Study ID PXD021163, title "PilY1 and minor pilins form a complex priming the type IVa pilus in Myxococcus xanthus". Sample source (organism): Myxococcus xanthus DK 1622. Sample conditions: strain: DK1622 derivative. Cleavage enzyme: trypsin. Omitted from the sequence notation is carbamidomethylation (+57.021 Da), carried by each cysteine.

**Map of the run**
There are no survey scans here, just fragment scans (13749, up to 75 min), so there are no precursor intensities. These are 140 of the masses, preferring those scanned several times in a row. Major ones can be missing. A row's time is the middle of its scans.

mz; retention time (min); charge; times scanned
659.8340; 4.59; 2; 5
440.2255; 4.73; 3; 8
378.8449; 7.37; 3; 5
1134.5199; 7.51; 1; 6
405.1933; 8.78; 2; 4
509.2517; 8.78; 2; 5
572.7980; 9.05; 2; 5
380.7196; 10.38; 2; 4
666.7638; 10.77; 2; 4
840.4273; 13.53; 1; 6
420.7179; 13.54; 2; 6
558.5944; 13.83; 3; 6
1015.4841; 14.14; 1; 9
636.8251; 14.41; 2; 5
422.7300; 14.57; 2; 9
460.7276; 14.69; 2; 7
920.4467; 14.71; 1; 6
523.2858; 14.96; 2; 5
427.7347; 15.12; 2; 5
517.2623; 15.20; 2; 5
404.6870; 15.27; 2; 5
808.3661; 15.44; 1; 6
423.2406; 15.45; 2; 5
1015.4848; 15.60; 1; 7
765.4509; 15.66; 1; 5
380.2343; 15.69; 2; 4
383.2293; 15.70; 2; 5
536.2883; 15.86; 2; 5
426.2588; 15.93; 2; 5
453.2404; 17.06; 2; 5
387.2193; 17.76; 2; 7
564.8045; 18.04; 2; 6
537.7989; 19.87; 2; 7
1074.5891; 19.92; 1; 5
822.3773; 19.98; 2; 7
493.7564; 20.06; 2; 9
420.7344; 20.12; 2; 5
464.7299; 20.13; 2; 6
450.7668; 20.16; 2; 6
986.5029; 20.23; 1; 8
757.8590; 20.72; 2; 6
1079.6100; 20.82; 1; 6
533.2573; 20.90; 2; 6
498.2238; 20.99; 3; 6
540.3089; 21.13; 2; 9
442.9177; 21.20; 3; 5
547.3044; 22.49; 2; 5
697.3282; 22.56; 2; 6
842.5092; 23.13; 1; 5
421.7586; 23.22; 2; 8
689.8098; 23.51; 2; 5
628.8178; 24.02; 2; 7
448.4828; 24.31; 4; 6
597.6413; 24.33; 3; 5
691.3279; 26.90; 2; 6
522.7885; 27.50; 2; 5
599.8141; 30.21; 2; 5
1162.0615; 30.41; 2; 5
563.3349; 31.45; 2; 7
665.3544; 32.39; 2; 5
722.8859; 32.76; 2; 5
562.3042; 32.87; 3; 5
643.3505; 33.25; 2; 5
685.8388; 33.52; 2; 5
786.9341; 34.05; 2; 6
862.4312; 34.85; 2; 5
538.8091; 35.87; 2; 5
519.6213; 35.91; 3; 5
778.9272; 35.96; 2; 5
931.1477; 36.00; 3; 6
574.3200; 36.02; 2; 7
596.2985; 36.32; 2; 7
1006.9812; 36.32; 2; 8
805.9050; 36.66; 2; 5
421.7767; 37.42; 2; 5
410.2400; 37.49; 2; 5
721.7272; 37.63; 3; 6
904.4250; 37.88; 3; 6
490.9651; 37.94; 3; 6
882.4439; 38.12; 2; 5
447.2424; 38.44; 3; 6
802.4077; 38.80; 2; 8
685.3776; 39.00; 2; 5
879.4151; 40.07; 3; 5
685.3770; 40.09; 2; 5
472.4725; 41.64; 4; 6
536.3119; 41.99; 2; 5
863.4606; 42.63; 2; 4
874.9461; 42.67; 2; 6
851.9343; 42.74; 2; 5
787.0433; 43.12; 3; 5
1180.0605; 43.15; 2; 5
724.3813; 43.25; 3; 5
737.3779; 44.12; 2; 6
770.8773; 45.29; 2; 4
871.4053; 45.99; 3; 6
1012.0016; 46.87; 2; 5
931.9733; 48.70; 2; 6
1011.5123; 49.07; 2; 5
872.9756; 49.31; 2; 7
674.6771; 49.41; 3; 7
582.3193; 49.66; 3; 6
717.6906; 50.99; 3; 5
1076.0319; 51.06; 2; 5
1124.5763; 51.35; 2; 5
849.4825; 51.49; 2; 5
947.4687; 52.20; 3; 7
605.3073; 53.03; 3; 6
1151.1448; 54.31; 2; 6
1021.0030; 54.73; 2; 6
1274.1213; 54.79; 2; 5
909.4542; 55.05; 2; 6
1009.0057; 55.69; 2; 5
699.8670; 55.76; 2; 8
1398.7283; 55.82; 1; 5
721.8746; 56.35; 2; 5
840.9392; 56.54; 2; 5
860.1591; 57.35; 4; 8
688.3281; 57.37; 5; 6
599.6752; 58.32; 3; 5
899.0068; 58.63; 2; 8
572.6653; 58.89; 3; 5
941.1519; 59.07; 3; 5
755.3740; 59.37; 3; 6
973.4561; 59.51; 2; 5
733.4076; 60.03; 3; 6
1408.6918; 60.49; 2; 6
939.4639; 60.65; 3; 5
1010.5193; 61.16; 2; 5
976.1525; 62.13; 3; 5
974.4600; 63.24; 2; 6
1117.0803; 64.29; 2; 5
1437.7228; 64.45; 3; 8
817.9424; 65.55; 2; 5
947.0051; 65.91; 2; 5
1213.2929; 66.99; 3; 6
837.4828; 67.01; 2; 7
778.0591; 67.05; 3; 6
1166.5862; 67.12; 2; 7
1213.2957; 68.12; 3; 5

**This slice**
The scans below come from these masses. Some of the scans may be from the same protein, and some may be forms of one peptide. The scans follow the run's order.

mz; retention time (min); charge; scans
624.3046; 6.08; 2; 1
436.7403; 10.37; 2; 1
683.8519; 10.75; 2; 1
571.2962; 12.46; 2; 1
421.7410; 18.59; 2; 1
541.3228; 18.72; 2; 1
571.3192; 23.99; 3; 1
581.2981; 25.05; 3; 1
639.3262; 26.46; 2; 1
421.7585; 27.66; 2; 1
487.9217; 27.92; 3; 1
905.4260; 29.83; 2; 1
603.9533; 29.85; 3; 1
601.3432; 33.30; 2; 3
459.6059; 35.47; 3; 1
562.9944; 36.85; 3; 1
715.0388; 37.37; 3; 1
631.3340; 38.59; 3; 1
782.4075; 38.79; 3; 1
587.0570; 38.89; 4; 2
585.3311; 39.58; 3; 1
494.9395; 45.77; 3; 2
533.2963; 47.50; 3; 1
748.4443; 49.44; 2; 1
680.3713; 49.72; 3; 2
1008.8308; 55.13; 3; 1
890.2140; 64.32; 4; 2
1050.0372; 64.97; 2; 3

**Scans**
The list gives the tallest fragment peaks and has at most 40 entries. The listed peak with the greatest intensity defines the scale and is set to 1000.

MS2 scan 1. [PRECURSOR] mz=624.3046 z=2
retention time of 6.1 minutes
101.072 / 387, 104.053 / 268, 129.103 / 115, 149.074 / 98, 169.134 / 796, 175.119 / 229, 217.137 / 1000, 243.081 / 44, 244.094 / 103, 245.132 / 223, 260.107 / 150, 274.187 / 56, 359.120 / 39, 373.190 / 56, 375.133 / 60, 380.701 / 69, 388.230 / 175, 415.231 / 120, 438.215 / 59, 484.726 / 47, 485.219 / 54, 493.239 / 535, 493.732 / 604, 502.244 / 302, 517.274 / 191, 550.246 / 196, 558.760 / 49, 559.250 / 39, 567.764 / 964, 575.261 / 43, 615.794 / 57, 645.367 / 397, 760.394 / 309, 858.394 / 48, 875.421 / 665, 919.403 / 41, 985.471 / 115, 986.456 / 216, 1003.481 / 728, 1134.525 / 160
What each peak is: y1 +R 175.119 | y2 +V 274.187 | y3 +N 388.230 | y4 +E 517.274 | y5 +K 645.367 | y6 +D 760.394 | y6(2+) 380.701 | y7 +D 875.421 | y7(2+) 438.215 | y8 +Q 1003.481 | y8(2+) 502.244 | y9 +M 1134.525 | y9(2+) 567.764 | b2 +IM 245.132 | b3 +Q 373.190 | y7-17 858.394 | y8-18 985.471 | y8-17 986.456 | y8-18(2+) 493.239 | y8-17(2+) 493.732 | y9-18(2+) 558.760 | y9-17(2+) 559.250 | a2 217.137 | parent-17(2+) 615.794 | internal-QD 244.094 | internal-MQ 260.107 | internal-QDD 359.120 | internal-MQD 375.133 | Q immonium 101.072 | M immonium 104.053
Assignment: IMQDDKENVR (secure)
From: Membrane protein (MXAN_6520, Q1CY80)

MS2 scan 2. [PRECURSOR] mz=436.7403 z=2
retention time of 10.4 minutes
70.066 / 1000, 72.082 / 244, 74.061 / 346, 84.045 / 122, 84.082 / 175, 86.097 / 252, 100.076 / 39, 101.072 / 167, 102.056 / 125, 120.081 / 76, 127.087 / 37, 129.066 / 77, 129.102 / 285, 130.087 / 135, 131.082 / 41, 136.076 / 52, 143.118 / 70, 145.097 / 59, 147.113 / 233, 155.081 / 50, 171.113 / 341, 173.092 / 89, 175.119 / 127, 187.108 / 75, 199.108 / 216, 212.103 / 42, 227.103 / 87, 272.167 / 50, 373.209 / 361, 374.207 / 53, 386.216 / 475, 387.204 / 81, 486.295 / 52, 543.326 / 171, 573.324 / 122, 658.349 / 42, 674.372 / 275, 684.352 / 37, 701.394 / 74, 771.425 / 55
What each peak is: y1 +K 147.113 | y3 +PE 373.209 | y4 +L 486.295 | y5 +S 573.324 | y6 +T 674.372 | y7 +P 771.425 | y7(2+) 386.216 | b2 +TP 199.108 | y1-18 129.102 | y1-17 130.087 | a1 74.061 | a2 171.113 | internal-PE 227.103 | P immonium 70.066 | E-18 immonium 84.045 | K-17 immonium 84.082 | L/I immonium 86.097 | E immonium 102.056
Assignment: TPTSLPEK (secure)
From: Sodium/bile acid symporter family protein (MXAN_3829, Q1D5R2)

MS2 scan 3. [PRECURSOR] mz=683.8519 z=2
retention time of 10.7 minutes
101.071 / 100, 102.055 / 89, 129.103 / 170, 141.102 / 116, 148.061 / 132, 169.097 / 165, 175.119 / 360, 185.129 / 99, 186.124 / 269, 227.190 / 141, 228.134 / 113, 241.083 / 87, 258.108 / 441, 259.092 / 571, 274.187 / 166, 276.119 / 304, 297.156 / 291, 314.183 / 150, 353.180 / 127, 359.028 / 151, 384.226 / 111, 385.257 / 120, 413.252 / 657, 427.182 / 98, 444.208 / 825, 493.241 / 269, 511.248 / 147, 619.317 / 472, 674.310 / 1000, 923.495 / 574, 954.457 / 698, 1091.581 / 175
What each peak is: y1 +E 148.061 | y2 +Q 276.119 | y4 +PA 444.208 | y10 954.457 | b2 +GK 186.124 | b3 +Q 314.183 | b4 +V 413.252 | b10 923.495 | b12 +PA 1091.581 | y2-18 258.108 | y2-17 259.092 | y4-17 427.182 | b2-17 169.097 | b3-17 297.156 | a4 385.257 | internal-QV 228.134 | internal-PGPT 353.180 | internal-PGPTSA 511.248 | Q immonium 101.071 | E immonium 102.055
Assignment: GKQVPGPTSAPAQE (probable)
From: M38 (Beta-aspartyl dipeptidase) family protein (MXAN_2373, Q1D9T0)

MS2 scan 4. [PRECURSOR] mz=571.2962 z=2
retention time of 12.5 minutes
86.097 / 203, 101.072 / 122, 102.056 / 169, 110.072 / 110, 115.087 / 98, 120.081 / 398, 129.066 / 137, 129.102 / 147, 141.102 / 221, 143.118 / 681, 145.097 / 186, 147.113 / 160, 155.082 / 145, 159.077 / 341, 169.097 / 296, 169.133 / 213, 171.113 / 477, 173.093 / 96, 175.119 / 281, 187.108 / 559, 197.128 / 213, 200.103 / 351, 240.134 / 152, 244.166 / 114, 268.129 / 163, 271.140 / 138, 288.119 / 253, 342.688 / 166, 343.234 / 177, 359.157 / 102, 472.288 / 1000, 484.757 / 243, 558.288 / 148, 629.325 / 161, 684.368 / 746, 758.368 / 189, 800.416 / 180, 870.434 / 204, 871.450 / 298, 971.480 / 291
What each peak is: y1 +K 147.113 | y6 558.288 | y7 +A 629.325 | y8 +E 758.368 | y9 +L 871.450 | b2 +GA 129.066 | b3 +A 200.103 | b4 +A 271.140 | y1-18 129.102 | a2 101.072 | L/I immonium 86.097 | E immonium 102.056
Assignment: GAAALEAGPGEAK (secure)
From: ATP-dependent helicase, DEAD/DEAH-box family (dedA, Q1D015)

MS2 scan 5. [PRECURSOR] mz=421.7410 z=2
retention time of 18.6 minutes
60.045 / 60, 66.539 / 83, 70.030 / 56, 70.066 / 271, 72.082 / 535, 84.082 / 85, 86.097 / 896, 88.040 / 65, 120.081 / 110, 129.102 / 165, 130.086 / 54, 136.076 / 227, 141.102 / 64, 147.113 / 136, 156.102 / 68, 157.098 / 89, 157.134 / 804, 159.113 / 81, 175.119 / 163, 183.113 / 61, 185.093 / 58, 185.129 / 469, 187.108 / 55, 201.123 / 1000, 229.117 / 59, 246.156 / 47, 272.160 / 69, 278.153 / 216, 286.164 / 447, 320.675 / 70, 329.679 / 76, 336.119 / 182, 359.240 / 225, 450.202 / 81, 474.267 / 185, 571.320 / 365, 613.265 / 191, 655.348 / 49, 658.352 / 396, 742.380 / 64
What each peak is: y1 +R 175.119 | y2 +A 246.156 | y3 +L 359.240 | y4 +D 474.267 | y5 +P 571.320 | y5(2+) 286.164 | y6 +S 658.352 | y6(2+) 329.679 | b2 +AL 185.129 | b3 +S 272.160 | y6-18(2+) 320.675 | a2 157.134 | internal-SP-28 157.098 | internal-LS-18 183.113 | internal-SP 185.093 | internal-LS 201.123 | internal-DL 229.117 | S immonium 60.045 | P immonium 70.066 | L/I immonium 86.097 | D immonium 88.040
Assignment: ALSPDLAR (secure)
From: M38 (Beta-aspartyl dipeptidase) family protein (MXAN_2373, Q1D9T0)

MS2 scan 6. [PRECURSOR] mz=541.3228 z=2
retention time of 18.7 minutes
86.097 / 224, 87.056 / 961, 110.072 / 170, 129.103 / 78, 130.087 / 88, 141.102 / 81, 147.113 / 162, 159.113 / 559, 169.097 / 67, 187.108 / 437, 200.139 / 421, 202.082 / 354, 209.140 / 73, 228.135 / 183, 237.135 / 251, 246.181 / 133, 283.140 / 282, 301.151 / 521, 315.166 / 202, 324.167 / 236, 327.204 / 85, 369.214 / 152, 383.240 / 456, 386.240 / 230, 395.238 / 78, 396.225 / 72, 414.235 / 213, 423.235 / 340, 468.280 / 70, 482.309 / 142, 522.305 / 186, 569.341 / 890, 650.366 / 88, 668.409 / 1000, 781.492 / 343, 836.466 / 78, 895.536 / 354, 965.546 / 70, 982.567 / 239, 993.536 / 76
What each peak is: y1 +K 147.113 | y2 +V 246.181 | y3 +H 383.240 | y4 +V 482.309 | y5 +S 569.341 | y6 +V 668.409 | y7 +L 781.492 | y8 +N 895.536 | y9 +S 982.567 | b2 +VS 187.108 | b3 +N 301.151 | b4 +L 414.235 | b8 836.466 | y1-18 129.103 | y1-17 130.087 | y9-17 965.546 | b2-18 169.097 | b3-18 283.140 | b4-18 396.225 | a2 159.113 | a4 386.240 | internal-NL-28 200.139 | internal-SN 202.082 | internal-VH-28 209.140 | internal-NL 228.135 | internal-VH 237.135 | internal-SNL 315.166 | internal-SVH 324.167 | internal-NLV 327.204 | internal-VSVH 423.235 | L/I immonium 86.097 | N immonium 87.056 | H immonium 110.072
Assignment: VSNLVSVHVK (secure)
From: 28 kDa outer membrane protein (MXAN_7203, Q1CWA7)

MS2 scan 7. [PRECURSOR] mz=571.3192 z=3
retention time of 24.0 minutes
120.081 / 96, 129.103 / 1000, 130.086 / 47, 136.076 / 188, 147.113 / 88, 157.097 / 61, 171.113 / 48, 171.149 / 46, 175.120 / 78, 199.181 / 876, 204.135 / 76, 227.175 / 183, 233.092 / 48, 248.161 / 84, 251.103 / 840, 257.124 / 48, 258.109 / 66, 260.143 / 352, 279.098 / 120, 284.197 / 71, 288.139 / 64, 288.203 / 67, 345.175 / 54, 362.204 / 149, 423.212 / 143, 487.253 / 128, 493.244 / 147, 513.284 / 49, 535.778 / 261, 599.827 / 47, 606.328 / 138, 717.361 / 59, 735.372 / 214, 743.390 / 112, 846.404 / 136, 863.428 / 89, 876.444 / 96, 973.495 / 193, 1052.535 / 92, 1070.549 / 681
What each peak is: y1 +K 147.113 | y2 +G 204.135 | y9 876.444 | y10 +P 973.495 | y10(2+) 487.253 | y11 +P 1070.549 | y11(2+) 535.778 | y12(2+) +K 599.827 | y15(2+) +GVM 743.390 | b2 +LI 227.175 | b3 +G 284.197 | y1-18 129.103 | y1-17 130.086 | y11-18 1052.535 | a2 199.181 | internal-GV 157.097 | internal-IG 171.113 | internal-MK 260.143 | internal-GVM 288.139
Assignment: LIGVMKPPPTNSATTGK (secure)
From: Membrane protein (MXAN_6520, Q1CY80)
Probably mixed in: DYQELMNTK (2+), giving y2 248.161 | b2 279.098 | y3 362.204 | y4 493.244 | y5 606.328 | y6 735.372 | y7 863.428

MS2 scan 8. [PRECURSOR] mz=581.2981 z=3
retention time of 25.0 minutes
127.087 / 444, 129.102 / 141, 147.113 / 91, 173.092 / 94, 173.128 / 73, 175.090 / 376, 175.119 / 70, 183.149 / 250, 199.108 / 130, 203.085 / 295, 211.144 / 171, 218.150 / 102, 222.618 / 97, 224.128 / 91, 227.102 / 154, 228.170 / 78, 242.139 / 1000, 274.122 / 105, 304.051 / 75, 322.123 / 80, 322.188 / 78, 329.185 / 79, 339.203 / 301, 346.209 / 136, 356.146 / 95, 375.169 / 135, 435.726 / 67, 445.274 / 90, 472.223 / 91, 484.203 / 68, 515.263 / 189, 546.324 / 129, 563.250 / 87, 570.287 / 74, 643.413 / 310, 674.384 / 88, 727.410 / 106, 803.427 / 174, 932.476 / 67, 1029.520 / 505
What each peak is: y1 +K 147.113 | y2 +A 218.150 | y3 +Q 346.209 | y4 +V 445.274 | y5 +T 546.324 | y6 +Q 674.384 | y7 +E 803.427 | y8 +E 932.476 | y9 +P 1029.520 | y9(2+) 515.263 | b2 +AM 203.085 | b3 +A 274.122 | b4 +T 375.169 | b5 +P 472.223 | y1-18 129.102 | y3-17 329.185 | y10-18(2+) 570.287 | a2 175.090 | internal-AT 173.092 | internal-PI-28 183.149 | internal-TP 199.108 | internal-PI 211.144 | internal-PE 227.102 | internal-PIQ 339.203 | internal-PEE 356.146 | internal-QPEE 484.203
Assignment: AMATPIQPEEQTVQAK (secure)
From: 28 kDa outer membrane protein (MXAN_7203, Q1CWA7)

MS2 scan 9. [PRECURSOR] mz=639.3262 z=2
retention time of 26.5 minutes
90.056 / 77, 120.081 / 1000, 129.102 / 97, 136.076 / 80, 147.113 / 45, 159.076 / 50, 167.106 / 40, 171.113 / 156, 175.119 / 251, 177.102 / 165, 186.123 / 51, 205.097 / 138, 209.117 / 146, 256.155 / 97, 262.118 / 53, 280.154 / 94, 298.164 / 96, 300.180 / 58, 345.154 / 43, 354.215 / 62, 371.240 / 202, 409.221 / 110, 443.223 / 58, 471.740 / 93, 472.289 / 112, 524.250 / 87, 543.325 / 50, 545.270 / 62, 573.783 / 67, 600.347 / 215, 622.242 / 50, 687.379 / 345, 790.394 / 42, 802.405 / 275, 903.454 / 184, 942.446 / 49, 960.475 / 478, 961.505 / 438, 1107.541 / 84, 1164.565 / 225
What each peak is: y1 +R 175.119 | y3 +PV 371.240 | y4 +T 472.289 | y5 +A 543.325 | y6 +G 600.347 | y7 +S 687.379 | y8 +D 802.405 | y9 +T 903.454 | y10 +G 960.475 | y11 +F 1107.541 | y12 +G 1164.565 | b2 +IG 171.113 | y3-17 354.215 | y9-18(2+) 443.223 | y10-18(2+) 471.740 | y11-18(2+) 545.270 | y12-18(2+) 573.783 | internal-GT 159.076 | internal-GF-28 177.102 | internal-GF 205.097 | internal-GFG 262.118 | F immonium 120.081
Assignment: IGFGTDSGATPVR (secure)
From: M38 (Beta-aspartyl dipeptidase) family protein (MXAN_2373, Q1D9T0)

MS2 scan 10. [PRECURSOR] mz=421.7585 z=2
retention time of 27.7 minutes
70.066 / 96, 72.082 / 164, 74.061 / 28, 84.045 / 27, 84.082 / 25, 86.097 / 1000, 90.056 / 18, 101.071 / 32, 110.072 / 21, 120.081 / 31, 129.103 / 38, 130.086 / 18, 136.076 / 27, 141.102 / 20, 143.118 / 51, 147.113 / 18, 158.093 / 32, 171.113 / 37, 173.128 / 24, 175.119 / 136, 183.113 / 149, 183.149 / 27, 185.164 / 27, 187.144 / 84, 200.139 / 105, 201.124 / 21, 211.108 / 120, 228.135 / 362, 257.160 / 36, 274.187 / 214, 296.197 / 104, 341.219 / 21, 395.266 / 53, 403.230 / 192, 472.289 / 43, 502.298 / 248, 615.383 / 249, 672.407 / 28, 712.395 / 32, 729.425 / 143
What each peak is: y1 +R 175.119 | y3 +DL 403.230 | y4 +V 502.298 | y5 +L 615.383 | b2 +NL 228.135 | b3 +L 341.219 | y1-17 158.093 | b2-17 211.108 | a2 200.139 | V immonium 72.082 | L/I immonium 86.097
Assignment: NLLVDLR (uncertain); alternatively AVGLVLDR (outside chance)

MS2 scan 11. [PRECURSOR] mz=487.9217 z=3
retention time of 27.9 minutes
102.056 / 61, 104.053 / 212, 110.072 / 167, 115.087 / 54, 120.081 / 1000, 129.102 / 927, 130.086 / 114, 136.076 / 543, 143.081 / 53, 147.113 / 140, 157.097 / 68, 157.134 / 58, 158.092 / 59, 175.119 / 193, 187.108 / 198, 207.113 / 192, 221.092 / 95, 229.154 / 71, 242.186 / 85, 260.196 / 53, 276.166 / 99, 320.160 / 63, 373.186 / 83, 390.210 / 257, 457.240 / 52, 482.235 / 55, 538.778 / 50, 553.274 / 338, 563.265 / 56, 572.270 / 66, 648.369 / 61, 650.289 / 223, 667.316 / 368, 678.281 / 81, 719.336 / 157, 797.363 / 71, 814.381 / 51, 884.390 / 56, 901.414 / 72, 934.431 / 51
What each peak is: y1 +R 175.119 | y2 +T 276.166 | y3 +N 390.210 | y4 +Y 553.274 | y5 +N 667.316 | y6 +F 814.381 | y7 +S 901.414 | b2 +LK 242.186 | b6 648.369 | y1-17 158.092 | y3-17 373.186 | y5-17 650.289 | y6-17 797.363 | y7-17 884.390 | internal-GV-28 129.102 | internal-GV 157.097 | internal-VS 187.108 | internal-YG 221.092 | internal-YGV 320.160 | F immonium 120.081 | Y immonium 136.076
Assignment: LKYGVSFNYNTR (secure)
From: Membrane protein (MXAN_6520, Q1CY80)

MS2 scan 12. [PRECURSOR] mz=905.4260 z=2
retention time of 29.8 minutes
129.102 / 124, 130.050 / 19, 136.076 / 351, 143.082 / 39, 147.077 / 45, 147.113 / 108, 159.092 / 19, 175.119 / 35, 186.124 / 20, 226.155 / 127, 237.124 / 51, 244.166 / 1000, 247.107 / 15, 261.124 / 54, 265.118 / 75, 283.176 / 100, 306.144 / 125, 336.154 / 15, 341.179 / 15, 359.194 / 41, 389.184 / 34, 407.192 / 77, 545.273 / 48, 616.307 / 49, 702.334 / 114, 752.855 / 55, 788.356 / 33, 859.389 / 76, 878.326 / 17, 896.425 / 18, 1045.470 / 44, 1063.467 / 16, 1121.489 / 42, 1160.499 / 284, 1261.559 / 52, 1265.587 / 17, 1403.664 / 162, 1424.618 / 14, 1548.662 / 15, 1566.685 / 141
What each peak is: y1 +K 147.113 | y2 +P 244.166 | y3 +D 359.194 | y4 +W 545.273 | y5 +A 616.307 | y7 +QD 859.389 | y9 +FD 1121.489 | y12 +PGK 1403.664 | y12(2+) 702.334 | y13(2+) +T 752.855 | b2 +AA 143.082 | b3 +Y 306.144 | b4 +T 407.192 | b12 1265.587 | b14 +WD 1566.685 | y1-18 129.102 | y2-18 226.155 | y3-18 341.179 | b4-18 389.184 | b14-18 1548.662 | parent-18(2+) 896.425 | internal-GK 186.124 | internal-YT-28 237.124 | internal-YT-18 247.107 | internal-YT 265.118 | internal-PGK 283.176 | internal-AYT 336.154 | Y immonium 136.076 | W immonium 159.092
Assignment: AAYTPGKFDQDAWDPK (secure)
From: Membrane protein (MXAN_6520, Q1CY80)

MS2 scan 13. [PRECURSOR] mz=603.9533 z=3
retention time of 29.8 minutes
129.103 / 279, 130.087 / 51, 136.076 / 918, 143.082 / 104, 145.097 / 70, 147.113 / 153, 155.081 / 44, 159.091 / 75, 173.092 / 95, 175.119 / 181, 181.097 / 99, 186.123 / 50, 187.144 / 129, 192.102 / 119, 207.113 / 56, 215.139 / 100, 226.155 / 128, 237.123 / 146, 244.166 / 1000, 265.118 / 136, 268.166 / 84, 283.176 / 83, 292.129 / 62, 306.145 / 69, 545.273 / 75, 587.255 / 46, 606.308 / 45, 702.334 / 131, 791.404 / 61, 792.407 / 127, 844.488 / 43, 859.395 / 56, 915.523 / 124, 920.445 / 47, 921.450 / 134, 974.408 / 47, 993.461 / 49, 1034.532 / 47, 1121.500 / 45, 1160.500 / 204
The same neutral mass as scan 12, in a different charge state and at about the same time. Recurring here: that scan's b2, b3, y1, y2, y4, y7, y9 and y12(2+).
What each peak is: y1 +K 147.113 | y2 +P 244.166 | y4 +WD 545.273 | y7 +QDA 859.395 | y9 +FD 1121.500 | y12(2+) +PGK 702.334 | b2 +AA 143.082 | b3 +Y 306.145 | y1-18 129.103 | y1-17 130.087 | y2-18 226.155 | internal-PG 155.081 | internal-GK 186.123 | internal-YT-28 237.123 | internal-YT 265.118 | internal-PGK 283.176 | Y immonium 136.076 | W immonium 159.091
Assignment: AAYTPGKFDQDAWDPK (secure)
From: Membrane protein (MXAN_6520, Q1CY80)

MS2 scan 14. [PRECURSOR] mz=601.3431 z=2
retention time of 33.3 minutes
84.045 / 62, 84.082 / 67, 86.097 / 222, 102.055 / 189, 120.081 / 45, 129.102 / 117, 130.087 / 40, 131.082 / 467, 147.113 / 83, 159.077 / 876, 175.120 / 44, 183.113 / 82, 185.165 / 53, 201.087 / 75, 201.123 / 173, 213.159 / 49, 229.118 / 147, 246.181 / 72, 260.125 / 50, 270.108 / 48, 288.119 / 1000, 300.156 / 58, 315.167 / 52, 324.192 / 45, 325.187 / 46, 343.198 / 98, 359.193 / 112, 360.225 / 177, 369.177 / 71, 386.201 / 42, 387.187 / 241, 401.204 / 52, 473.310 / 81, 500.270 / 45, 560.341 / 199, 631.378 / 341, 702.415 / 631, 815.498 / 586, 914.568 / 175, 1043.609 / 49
What each peak is: y1 +K 147.113 | y2 +V 246.181 | y3 +N 360.225 | y4 +L 473.310 | y5 +S 560.341 | y6 +A 631.378 | y7 +A 702.415 | y8 +L 815.498 | y9 +V 914.568 | y10 +E 1043.609 | b2 +SA 159.077 | b3 +E 288.119 | b4 +V 387.187 | b5 +L 500.270 | y1-18 129.102 | y1-17 130.087 | y3-17 343.198 | b3-18 270.108 | b4-18 369.177 | a2 131.082 | a3 260.125 | a4 359.193 | internal-SL-18 183.113 | internal-VL-28 185.165 | internal-AE 201.087 | internal-SL 201.123 | internal-VL 213.159 | internal-EV 229.118 | internal-AEV 300.156 | internal-SLN 315.167 | internal-ASLN 386.201 | E-18 immonium 84.045 | K-17 immonium 84.082 | L/I immonium 86.097 | E immonium 102.055
Assignment: SAEVLAASLNVK (secure)
From: 28 kDa outer membrane protein (MXAN_7203, Q1CWA7)

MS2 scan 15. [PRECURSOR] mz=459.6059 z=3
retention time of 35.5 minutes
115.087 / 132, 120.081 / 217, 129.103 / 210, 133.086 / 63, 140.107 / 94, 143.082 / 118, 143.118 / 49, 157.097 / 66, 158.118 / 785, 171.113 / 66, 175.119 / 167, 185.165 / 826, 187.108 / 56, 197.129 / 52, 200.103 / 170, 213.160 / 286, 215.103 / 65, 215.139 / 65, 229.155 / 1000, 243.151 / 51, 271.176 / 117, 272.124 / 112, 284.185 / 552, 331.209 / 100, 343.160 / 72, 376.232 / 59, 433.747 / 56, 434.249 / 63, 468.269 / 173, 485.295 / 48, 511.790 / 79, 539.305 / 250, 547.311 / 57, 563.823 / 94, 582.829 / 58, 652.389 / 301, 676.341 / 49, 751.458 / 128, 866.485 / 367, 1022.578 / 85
What each peak is: y1 +R 175.119 | y3 +GV 331.209 | y4 +H 468.269 | y5 +A 539.305 | y6 +L 652.389 | y7 +V 751.458 | y7(2+) 376.232 | y8 +D 866.485 | y8(2+) 433.747 | y10 +GV 1022.578 | y10(2+) 511.790 | y11(2+) +A 547.311 | y12(2+) +A 582.829 | b2 +LV 213.160 | a2 185.165 | internal-AA-28 115.087 | internal-GV-28 129.103 | internal-AA 143.082 | internal-VA-28 143.118 | internal-GV 157.097 | internal-VA 171.113 | internal-VD-28 187.108 | internal-AAG 200.103 | internal-VD 215.103 | internal-GVD 272.124 | internal-AGVD 343.160
Assignment: LVAAGVDVLAHGVR (secure)
From: M38 (Beta-aspartyl dipeptidase) family protein (MXAN_2373, Q1D9T0)

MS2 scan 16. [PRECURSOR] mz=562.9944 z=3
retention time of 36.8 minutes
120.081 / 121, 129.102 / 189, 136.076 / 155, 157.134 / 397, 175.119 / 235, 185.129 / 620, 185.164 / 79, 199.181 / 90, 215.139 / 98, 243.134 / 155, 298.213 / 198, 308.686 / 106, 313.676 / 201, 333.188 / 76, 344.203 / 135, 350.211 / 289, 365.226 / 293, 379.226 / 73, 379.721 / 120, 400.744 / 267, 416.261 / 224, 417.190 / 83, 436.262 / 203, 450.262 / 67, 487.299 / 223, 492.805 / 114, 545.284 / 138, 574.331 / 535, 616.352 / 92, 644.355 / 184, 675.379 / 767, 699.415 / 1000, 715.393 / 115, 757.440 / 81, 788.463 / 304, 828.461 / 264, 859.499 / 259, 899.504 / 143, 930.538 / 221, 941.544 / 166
What each peak is: y1 +R 175.119 | y4 +GIA 416.261 | y5 +A 487.299 | y6 +S 574.331 | y7 +T 675.379 | y8 +L 788.463 | y9 +A 859.499 | y10 +A 930.538 | b3 +RME 417.190 | b4 +K 545.284 | b5 +V 644.355 | b6 +I 757.440 | b6(2+) 379.226 | b8(2+) +AA 450.262 | b5-18(2+) 313.676 | internal-IA-28 157.134 | internal-IA 185.129 | internal-LT 215.139
Assignment: RMEKVIAALTSAGIAR (secure)
From: 28 kDa outer membrane protein (MXAN_7203, Q1CWA7)

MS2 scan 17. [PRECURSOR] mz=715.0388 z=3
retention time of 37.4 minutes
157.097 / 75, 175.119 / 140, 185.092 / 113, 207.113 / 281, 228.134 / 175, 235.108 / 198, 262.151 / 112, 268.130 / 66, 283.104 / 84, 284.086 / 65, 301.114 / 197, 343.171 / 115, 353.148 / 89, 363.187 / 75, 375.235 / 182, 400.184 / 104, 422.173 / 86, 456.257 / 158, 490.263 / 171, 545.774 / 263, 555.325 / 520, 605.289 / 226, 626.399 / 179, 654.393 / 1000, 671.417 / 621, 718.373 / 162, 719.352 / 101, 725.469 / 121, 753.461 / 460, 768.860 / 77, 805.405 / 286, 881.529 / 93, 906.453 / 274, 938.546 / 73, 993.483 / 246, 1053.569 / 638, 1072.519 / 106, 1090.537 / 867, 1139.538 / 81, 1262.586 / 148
What each peak is: y1 +R 175.119 | y2 +S 262.151 | y3 +L 375.235 | y4 +D 490.263 | y5 +D 605.289 | y6 +I 718.373 | y7 +S 805.405 | y8 +T 906.453 | y9 +S 993.483 | y10 +P 1090.537 | y10(2+) 545.774 | y12 +GD 1262.586 | b3 +RAD 343.171 | b4 +L 456.257 | b5 +V 555.325 | b6 +V 654.393 | b7 +V 753.461 | b9 +QG 938.546 | b10 +D 1053.569 | y10-18 1072.519 | a6 626.399 | a7 725.469 | internal-PS-28 157.097 | internal-PS 185.092 | internal-VQ 228.134 | internal-QGD 301.114 | internal-VQGD 400.184
Assignment: RADLVVVQGDPSTSIDDLSR (secure)
From: M38 (Beta-aspartyl dipeptidase) family protein (MXAN_2373, Q1D9T0)

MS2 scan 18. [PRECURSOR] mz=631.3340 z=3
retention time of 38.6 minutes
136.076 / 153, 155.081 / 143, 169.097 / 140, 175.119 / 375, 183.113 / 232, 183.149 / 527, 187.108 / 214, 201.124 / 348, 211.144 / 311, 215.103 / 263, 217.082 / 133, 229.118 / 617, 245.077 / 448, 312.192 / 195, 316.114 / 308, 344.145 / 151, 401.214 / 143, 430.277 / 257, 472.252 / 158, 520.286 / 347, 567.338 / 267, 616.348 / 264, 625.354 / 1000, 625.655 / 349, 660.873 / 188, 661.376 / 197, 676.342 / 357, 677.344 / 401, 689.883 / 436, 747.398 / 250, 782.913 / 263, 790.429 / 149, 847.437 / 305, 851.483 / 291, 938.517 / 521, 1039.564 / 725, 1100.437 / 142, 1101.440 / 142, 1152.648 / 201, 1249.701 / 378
What each peak is: y1 +R 175.119 | y4 +ALA 430.277 | y5 +H 567.338 | y8 +GNL 851.483 | y9 +S 938.517 | y10 +T 1039.564 | y10(2+) 520.286 | y11 +L 1152.648 | y12 +P 1249.701 | y12(2+) 625.354 | y13(2+) +A 660.873 | y15(2+) +DE 782.913 | b2 +LD 229.118 | y12-18(2+) 616.348 | a2 201.124 | parent-17(3+) 625.655 | internal-AP 169.097 | internal-PL-28 183.149 | internal-DV-28 187.108 | internal-PL 211.144 | internal-DV 215.103 | internal-DE-28 217.082 | internal-DE 245.077 | internal-PLT 312.192 | internal-DEA 316.114 | internal-VDE 344.145 | y13(2+) isotope 661.376
Assignment: LDVDEAPLTSGNLHALAR (secure)
From: Peptidyl-prolyl cis-trans isomerase (MXAN_4676, Q1D3D1)

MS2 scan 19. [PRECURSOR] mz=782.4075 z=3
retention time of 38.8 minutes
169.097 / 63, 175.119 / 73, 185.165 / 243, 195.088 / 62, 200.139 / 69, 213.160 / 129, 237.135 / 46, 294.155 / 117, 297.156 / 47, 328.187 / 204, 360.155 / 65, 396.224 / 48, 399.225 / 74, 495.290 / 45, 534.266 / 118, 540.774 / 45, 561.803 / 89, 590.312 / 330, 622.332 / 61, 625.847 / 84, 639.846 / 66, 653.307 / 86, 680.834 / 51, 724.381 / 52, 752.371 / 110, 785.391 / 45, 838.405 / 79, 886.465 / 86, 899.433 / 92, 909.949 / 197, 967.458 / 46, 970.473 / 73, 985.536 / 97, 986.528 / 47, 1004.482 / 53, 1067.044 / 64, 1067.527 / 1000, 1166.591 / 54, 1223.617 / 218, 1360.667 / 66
What each peak is: y1 +R 175.119 | y5 622.332 | y6 +Y 785.391 | y7 +N 899.433 | y8 +A 970.473 | y9 +P 1067.527 | y9(2+) 534.266 | y10 +V 1166.591 | y11 +G 1223.617 | y12 +H 1360.667 | y12(2+) 680.834 | y16(2+) 909.949 | b2 +VL 213.160 | b3 +D 328.187 | b4 +A 399.225 | b8 886.465 | b9 +V 985.536 | b10(2+) +H 561.803 | b11(2+) +G 590.312 | b12(2+) +V 639.846 | a2 185.165 | internal-PA 169.097 | internal-HG 195.088 | internal-AK 200.139 | internal-VH 237.135 | internal-VHG 294.155 | internal-PFD 360.155 | internal-PFDVHG 653.307
Assignment: VLDAKPFDVHGVPANYTAQFR (secure)
From: Membrane protein (MXAN_6520, Q1CY80)

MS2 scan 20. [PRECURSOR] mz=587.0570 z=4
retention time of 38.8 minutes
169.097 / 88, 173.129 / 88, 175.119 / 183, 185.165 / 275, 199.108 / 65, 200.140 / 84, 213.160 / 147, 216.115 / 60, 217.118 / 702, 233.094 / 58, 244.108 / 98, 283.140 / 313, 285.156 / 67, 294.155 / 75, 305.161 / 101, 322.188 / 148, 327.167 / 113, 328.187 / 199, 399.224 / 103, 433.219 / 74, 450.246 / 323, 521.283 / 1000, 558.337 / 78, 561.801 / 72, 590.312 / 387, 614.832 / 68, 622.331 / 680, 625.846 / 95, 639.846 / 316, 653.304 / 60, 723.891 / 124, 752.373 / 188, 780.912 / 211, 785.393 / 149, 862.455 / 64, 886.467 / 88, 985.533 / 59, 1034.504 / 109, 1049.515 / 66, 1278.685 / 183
The same neutral mass as scan 19, in a different charge state and at about the same time. The peaks in common include that scan's b8, b9, b10(2+), b11(2+), b12(2+), y1, y5 and y6.
What each peak is: y1 +R 175.119 | y2 +F 322.188 | y3 +Q 450.246 | y4 +A 521.283 | y5 +T 622.331 | y6 +Y 785.393 | b2 +VL 213.160 | b3 +D 328.187 | b4 +A 399.224 | b8 886.467 | b9 +V 985.533 | b10(2+) +H 561.801 | b11(2+) +G 590.312 | b12 +V 1278.685 | b12(2+) 639.846 | b14(2+) +PA 723.891 | b15(2+) +N 780.912 | y2-17 305.161 | y3-17 433.219 | y9-18 1049.515 | a2 185.165 | internal-PA 169.097 | internal-AK 200.140 | internal-PAN 283.140 | internal-VHG 294.155 | internal-PFDVHG 653.304
Assignment: VLDAKPFDVHGVPANYTAQFR (secure)
From: Membrane protein (MXAN_6520, Q1CY80)

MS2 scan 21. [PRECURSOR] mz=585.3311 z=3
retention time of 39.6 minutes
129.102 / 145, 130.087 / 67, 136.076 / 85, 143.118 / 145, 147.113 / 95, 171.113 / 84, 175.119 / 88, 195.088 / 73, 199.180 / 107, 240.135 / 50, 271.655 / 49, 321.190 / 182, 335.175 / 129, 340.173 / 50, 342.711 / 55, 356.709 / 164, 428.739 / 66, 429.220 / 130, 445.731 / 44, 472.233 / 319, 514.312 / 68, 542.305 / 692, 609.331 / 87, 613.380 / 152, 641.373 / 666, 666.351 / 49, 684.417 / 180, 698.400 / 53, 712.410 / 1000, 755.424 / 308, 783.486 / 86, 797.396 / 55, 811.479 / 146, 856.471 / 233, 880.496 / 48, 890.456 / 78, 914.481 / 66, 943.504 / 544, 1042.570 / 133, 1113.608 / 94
What each peak is: y1 +K 147.113 | y3 +GM 335.175 | y4 +H 472.233 | y6 +LL 698.400 | y7 +G 755.424 | y8 +T 856.471 | y8(2+) 428.739 | y9 +S 943.504 | y10 +V 1042.570 | y11 +A 1113.608 | b4 429.220 | b5 +L 542.305 | b5(2+) 271.655 | b6 +V 641.373 | b6(2+) 321.190 | b7 +A 712.410 | b7(2+) 356.709 | b8 +V 811.479 | y1-18 129.102 | y1-17 130.087 | b3-18 340.173 | b9-18 880.496 | a5 514.312 | a6 613.380 | a7 684.417 | a8 783.486 | internal-VA-28 143.118 | internal-VA 171.113 | internal-HG 195.088
Assignment: RNSALVAVSTGLLHGMK (secure)
From: Protease HtpX homolog (htpX, Q1DEU3)

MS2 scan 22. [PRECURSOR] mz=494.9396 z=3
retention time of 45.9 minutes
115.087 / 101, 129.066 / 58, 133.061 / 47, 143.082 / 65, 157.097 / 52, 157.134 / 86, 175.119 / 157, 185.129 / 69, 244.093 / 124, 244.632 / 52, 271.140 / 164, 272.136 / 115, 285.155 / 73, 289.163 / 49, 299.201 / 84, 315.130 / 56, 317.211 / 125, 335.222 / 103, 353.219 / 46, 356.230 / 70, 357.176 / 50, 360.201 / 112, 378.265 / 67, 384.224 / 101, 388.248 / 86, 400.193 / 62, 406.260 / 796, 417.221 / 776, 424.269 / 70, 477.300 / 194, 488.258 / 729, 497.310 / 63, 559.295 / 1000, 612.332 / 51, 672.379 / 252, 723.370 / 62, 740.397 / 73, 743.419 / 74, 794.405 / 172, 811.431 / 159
What each peak is: y1 +R 175.119 | y2 +N 289.163 | y3 +A 360.201 | y4 +G 417.221 | y5 +A 488.258 | y5(2+) 244.632 | y6 +A 559.295 | y7 +L 672.379 | y8 +A 743.419 | b2 +VG 157.097 | b3 +N 271.140 | b4 +L 384.224 | b5 +L 497.310 | b6 +D 612.332 | b7 +Q 740.397 | b8 +A 811.431 | y2-17 272.136 | y4-17 400.193 | b7-17 723.370 | b8-17 794.405 | a4 356.230 | internal-AA-28 115.087 | internal-AG 129.066 | internal-AA 143.082 | internal-AL-28 157.134 | internal-AL 185.129 | internal-DQ 244.093 | internal-GNL 285.155 | internal-DQA 315.130 | internal-LDQ 357.176
Assignment: VGNLLDQALAAGANR (secure)
From: 28 kDa outer membrane protein (MXAN_7203, Q1CWA7)

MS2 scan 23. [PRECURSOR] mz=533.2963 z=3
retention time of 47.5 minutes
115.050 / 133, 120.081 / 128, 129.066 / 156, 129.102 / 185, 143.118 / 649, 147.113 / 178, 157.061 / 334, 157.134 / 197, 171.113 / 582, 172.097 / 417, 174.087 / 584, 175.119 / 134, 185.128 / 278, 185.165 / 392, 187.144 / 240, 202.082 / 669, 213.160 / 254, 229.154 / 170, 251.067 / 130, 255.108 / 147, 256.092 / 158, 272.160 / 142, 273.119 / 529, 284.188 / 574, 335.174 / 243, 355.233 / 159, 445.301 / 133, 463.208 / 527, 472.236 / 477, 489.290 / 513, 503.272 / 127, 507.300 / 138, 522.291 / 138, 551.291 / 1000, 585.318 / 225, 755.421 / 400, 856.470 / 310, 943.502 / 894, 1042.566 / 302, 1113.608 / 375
Relative to scan 21, the neutral mass is about 156.10 Da lighter. Recurring here: scan 21's y1, y3, y4, y7, y8, y9, y10 and y11. Shifted by that mass: scan 21's b4 to 273.119 (b3 here).
What each peak is: y1 +K 147.113 | y3 +GM 335.174 | y4 +H 472.236 | y5 +L 585.318 | y7 +GL 755.421 | y8 +T 856.470 | y9 +S 943.502 | y10 +V 1042.566 | y11 +A 1113.608 | b2 +NS 202.082 | b3 +A 273.119 | y1-18 129.102 | b3-18 255.108 | b3-17 256.092 | a2 174.087 | internal-VA-28 143.118 | internal-AL-28 157.134 | internal-VA 171.113 | internal-AL 185.128 | internal-LV-28 185.165 | internal-LV 213.160 | internal-SAL 272.160 | internal-ALVA 355.233
Assignment: NSALVAVSTGLLHGMK (secure)
From: Protease HtpX homolog (htpX, Q1DEU3)

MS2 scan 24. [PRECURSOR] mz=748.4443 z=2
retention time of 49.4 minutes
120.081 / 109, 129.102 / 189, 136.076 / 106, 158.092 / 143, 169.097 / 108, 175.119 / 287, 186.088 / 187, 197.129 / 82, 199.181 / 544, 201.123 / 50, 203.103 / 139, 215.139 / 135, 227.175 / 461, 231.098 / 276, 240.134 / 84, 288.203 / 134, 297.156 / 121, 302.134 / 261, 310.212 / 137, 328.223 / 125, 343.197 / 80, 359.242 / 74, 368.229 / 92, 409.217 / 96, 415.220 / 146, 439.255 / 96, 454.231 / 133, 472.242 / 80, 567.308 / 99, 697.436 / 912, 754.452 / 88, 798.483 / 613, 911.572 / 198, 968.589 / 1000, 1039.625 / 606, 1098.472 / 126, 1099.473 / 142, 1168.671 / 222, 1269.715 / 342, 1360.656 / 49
What each peak is: y1 +R 175.119 | y2 +I 288.203 | y3 +A 359.242 | y6 +PLQ 697.436 | y7 +T 798.483 | y8 +L 911.572 | y9 +G 968.589 | y10 +A 1039.625 | y11 +E 1168.671 | y12 +T 1269.715 | b2 +LL 227.175 | b3 +T 328.223 | y1-17 158.092 | b3-18 310.212 | b4-18 439.255 | b6-18 567.308 | a2 199.181 | internal-LT-18 197.129 | internal-TE-28 203.103 | internal-LT 215.139 | internal-TE 231.098 | internal-TEA 302.134 | internal-AGLT 343.197 | internal-LTEA 415.220
Assignment: LLTEAGLTPLQAIR (secure)
From: M38 (Beta-aspartyl dipeptidase) family protein (MXAN_2373, Q1D9T0)

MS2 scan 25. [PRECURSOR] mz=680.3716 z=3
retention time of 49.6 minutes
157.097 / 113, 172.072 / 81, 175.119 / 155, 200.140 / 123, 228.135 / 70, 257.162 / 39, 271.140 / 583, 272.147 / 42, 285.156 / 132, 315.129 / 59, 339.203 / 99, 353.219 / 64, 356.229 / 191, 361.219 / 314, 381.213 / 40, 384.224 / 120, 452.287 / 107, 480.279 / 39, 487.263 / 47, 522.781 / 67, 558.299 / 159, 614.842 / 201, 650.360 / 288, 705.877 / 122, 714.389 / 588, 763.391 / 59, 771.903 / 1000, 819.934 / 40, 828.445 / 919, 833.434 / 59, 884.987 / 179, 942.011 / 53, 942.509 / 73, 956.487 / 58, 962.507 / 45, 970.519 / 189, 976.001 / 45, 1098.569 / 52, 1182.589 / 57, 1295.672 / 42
Compared with scan 22, this peptide measures about 556.30 Da heavier. The peaks in common include scan 22's b2, b3, b4 and y1. Shifted by that mass, divided by the ion's charge: that scan's y5(2+) to 522.781 (y10(2+) here).
What each peak is: y1 +R 175.119 | y3 +SV 361.219 | y9(2+) 487.263 | y10(2+) +A 522.781 | y11(2+) +A 558.299 | y12(2+) +L 614.842 | y13(2+) +A 650.360 | y14(2+) +Q 714.389 | y15(2+) +D 771.903 | y16(2+) +L 828.445 | y17(2+) +L 884.987 | y18(2+) +N 942.011 | y19(2+) +G 970.519 | b2 +VG 157.097 | b3 +N 271.140 | b4 +L 384.224 | y2-17 257.162 | y9-17 956.487 | y11-17 1098.569 | y14-17(2+) 705.877 | y15-17(2+) 763.391 | y16-17(2+) 819.934 | b5-17 480.279 | a4 356.229 | internal-GN 172.072 | internal-NL-28 200.140 | internal-NL 228.135 | internal-GNL 285.156 | internal-DQA 315.129 | y18(2+) isotope 942.509
Assignment: VGNLLDQALAAGANRVDSVR (secure)
From: 28 kDa outer membrane protein (MXAN_7203, Q1CWA7)

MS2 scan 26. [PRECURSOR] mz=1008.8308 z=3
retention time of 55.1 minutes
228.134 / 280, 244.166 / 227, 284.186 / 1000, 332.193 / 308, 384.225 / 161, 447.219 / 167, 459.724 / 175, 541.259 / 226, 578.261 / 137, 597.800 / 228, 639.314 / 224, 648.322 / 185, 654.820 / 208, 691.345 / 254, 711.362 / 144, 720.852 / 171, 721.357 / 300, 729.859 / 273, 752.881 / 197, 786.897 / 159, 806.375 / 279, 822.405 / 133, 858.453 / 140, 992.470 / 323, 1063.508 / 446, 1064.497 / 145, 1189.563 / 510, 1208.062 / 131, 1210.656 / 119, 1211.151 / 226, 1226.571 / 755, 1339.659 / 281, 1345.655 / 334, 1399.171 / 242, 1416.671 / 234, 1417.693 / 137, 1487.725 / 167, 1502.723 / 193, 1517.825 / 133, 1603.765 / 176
What each peak is: y3 +GQK 332.193 | y4 +D 447.219 | y5 +M 578.261 | y6 +L 691.345 | y7 +D 806.375 | y9 +SV 992.470 | y10 +A 1063.508 | y11 +Y 1226.571 | y12 +I 1339.659 | y13 +Y 1502.723 | y14 +T 1603.765 | y25(2+) 1399.171 | b2 +NL 228.134 | b12(2+) 654.820 | b13(2+) +L 711.362 | b14-18(2+) 752.881 | internal-PSAK 384.225
Assignment: NLPSAKPENHGYLTYIYASVDLMDGQK (secure)
From: Membrane protein (MXAN_6520, Q1CY80)
Probably mixed in: ITDSLAAGVGFYTPFGASSR (2+), giving y8 822.405 | y11 1189.563 | y13 1345.655 | y15 1487.725

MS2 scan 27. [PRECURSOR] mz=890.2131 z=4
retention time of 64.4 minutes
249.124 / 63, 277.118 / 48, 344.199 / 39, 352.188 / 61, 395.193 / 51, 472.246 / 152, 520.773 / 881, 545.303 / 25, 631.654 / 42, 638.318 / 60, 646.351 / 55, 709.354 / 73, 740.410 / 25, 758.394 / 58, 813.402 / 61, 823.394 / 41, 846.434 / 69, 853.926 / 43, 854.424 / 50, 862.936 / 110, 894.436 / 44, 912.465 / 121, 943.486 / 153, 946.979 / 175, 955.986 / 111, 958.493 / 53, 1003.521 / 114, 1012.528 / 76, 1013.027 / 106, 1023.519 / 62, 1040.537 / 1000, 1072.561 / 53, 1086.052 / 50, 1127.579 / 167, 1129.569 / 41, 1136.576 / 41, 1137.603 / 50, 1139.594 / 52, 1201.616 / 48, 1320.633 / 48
What each peak is: y6 545.303 | y7 +T 646.351 | y9 +AE 846.434 | y10 +P 943.486 | y11 +P 1040.537 | y11(2+) 520.773 | y12 +V 1139.594 | b4 472.246 | b14(2+) 813.402 | b15(2+) +V 862.936 | b16(2+) +V 912.465 | b17(2+) +S 955.986 | b18(2+) +I 1012.528 | b19(2+) +F 1086.052 | b20(2+) +T 1136.576 | y11-17 1023.519 | b15-18(2+) 853.926 | b15-17(2+) 854.424 | b17-18(2+) 946.979 | b18-18(2+) 1003.521 | b20-18(2+) 1127.579 | b21-17(2+) 1201.616 | internal-FT 249.124 | internal-FVP 344.199 | internal-PPAE 395.193 | b18(2+) isotope 1013.027
Assignment: ELTQNAHKYPSIDQVVSIFTFVPPAETAAANAK (probable)
From: Membrane protein (MXAN_6520, Q1CY80)

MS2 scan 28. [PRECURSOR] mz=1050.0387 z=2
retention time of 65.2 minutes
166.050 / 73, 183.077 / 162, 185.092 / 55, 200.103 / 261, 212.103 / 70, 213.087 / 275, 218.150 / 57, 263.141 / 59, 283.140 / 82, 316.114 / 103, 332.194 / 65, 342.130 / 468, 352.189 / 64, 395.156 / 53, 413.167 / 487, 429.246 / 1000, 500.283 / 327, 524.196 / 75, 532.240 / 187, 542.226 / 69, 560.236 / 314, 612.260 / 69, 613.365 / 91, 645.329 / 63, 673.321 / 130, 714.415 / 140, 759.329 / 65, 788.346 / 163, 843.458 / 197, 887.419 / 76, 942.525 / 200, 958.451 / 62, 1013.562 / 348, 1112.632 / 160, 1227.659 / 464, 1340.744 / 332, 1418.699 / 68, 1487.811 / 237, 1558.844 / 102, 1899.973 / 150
What each peak is: y2 +AK 218.150 | y3 +N 332.194 | y4 +P 429.246 | y5 +A 500.283 | y6 +L 613.365 | y7 +T 714.415 | y8 +E 843.458 | y9 +V 942.525 | y10 +A 1013.562 | y11 +V 1112.632 | y12 +D 1227.659 | y13 +I 1340.744 | y14 +F 1487.811 | y15 +A 1558.844 | y18 +PDE 1899.973 | b2 +AQ 200.103 | b6 612.260 | b7 +F 759.329 | b2-17 183.077 | b4-17 395.156 | b5-17 524.196 | internal-PD-28 185.092 | internal-PN 212.103 | internal-PD 213.087 | internal-APN 283.140 | internal-DEA 316.114 | internal-PDE 342.130 | internal-PDEA 413.167 | internal-PDEAF 560.236 | internal-PDEAFI 673.321
Assignment: AQPDEAFIDVAVETLAPNAK (secure)
From: 28 kDa outer membrane protein (MXAN_7203, Q1CWA7)

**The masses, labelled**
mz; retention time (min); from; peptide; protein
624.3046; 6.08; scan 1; IMQDDKENVR; Membrane protein (Q1CY80)
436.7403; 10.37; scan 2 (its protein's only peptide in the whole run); TPTSLPEK; Sodium/bile acid symporter family protein (Q1D5R2) (rests on one peptide)
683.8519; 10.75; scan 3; GKQVPGPTSAPAQE; M38 (Beta-aspartyl dipeptidase) family protein (Q1D9T0)
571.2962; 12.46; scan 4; GAAALEAGPGEAK; dedA
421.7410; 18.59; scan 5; ALSPDLAR; M38 (Beta-aspartyl dipeptidase) family protein (Q1D9T0)
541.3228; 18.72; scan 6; VSNLVSVHVK; 28 kDa outer membrane protein (Q1CWA7)
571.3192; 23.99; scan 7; LIGVMKPPPTNSATTGK; Membrane protein (Q1CY80)
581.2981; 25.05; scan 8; AMATPIQPEEQTVQAK; 28 kDa outer membrane protein (Q1CWA7)
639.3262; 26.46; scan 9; IGFGTDSGATPVR; M38 (Beta-aspartyl dipeptidase) family protein (Q1D9T0)
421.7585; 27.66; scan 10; NLLVDLR (uncertain); -
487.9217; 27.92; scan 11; LKYGVSFNYNTR; Membrane protein (Q1CY80)
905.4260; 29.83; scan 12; AAYTPGKFDQDAWDPK; Membrane protein (Q1CY80)
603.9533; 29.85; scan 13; AAYTPGKFDQDAWDPK; Membrane protein (Q1CY80)
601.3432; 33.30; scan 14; SAEVLAASLNVK; 28 kDa outer membrane protein (Q1CWA7)
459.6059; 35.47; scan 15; LVAAGVDVLAHGVR; M38 (Beta-aspartyl dipeptidase) family protein (Q1D9T0)
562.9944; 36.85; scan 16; RMEKVIAALTSAGIAR; 28 kDa outer membrane protein (Q1CWA7)
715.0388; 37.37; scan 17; RADLVVVQGDPSTSIDDLSR; M38 (Beta-aspartyl dipeptidase) family protein (Q1D9T0)
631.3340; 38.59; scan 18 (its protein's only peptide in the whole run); LDVDEAPLTSGNLHALAR; Peptidyl-prolyl cis-trans isomerase (Q1D3D1) (rests on one peptide)
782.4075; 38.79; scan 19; VLDAKPFDVHGVPANYTAQFR; Membrane protein (Q1CY80)
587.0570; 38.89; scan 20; VLDAKPFDVHGVPANYTAQFR; Membrane protein (Q1CY80)
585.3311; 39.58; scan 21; RNSALVAVSTGLLHGMK; htpX
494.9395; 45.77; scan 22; VGNLLDQALAAGANR; 28 kDa outer membrane protein (Q1CWA7)
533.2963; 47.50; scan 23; NSALVAVSTGLLHGMK; htpX
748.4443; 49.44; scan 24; LLTEAGLTPLQAIR; M38 (Beta-aspartyl dipeptidase) family protein (Q1D9T0)
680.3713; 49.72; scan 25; VGNLLDQALAAGANRVDSVR; 28 kDa outer membrane protein (Q1CWA7)
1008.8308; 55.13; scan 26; NLPSAKPENHGYLTYIYASVDLMDGQK; Membrane protein (Q1CY80)
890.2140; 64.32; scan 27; ELTQNAHKYPSIDQVVSIFTFVPPAETAAANAK; Membrane protein (Q1CY80)
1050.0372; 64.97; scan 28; AQPDEAFIDVAVETLAPNAK; 28 kDa outer membrane protein (Q1CWA7)

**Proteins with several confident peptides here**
- Scans 1, 7, 11, 12, 13, 19, 20, 26 and 27: 7 peptides of Membrane protein (MXAN_6520, Q1CY80). These scans cover residues 101-110, 434-450, 496-507, 550-582, 618-665 and 678-693 of its 894 residues.
- Scans 3, 5, 9, 15, 17 and 24: 6 peptides of M38 (Beta-aspartyl dipeptidase) family protein (MXAN_2373, Q1D9T0). These scans cover residues 258-271, 318-325, 367-379, 391-404, 427-446 and 454-467 of its 467 residues.
- Scans 6, 8, 14, 16, 22, 25 and 28: 7 peptides of 28 kDa outer membrane protein (MXAN_7203, Q1CWA7). These scans cover residues 52-71, 80-95, 126-135, 140-159, 183-194 and 225-240 of its 248 residues.
- Scans 21 and 23: 2 peptides of Protease HtpX homolog (htpX, Q1DEU3). These scans cover residues 126-142 of its 305 residues.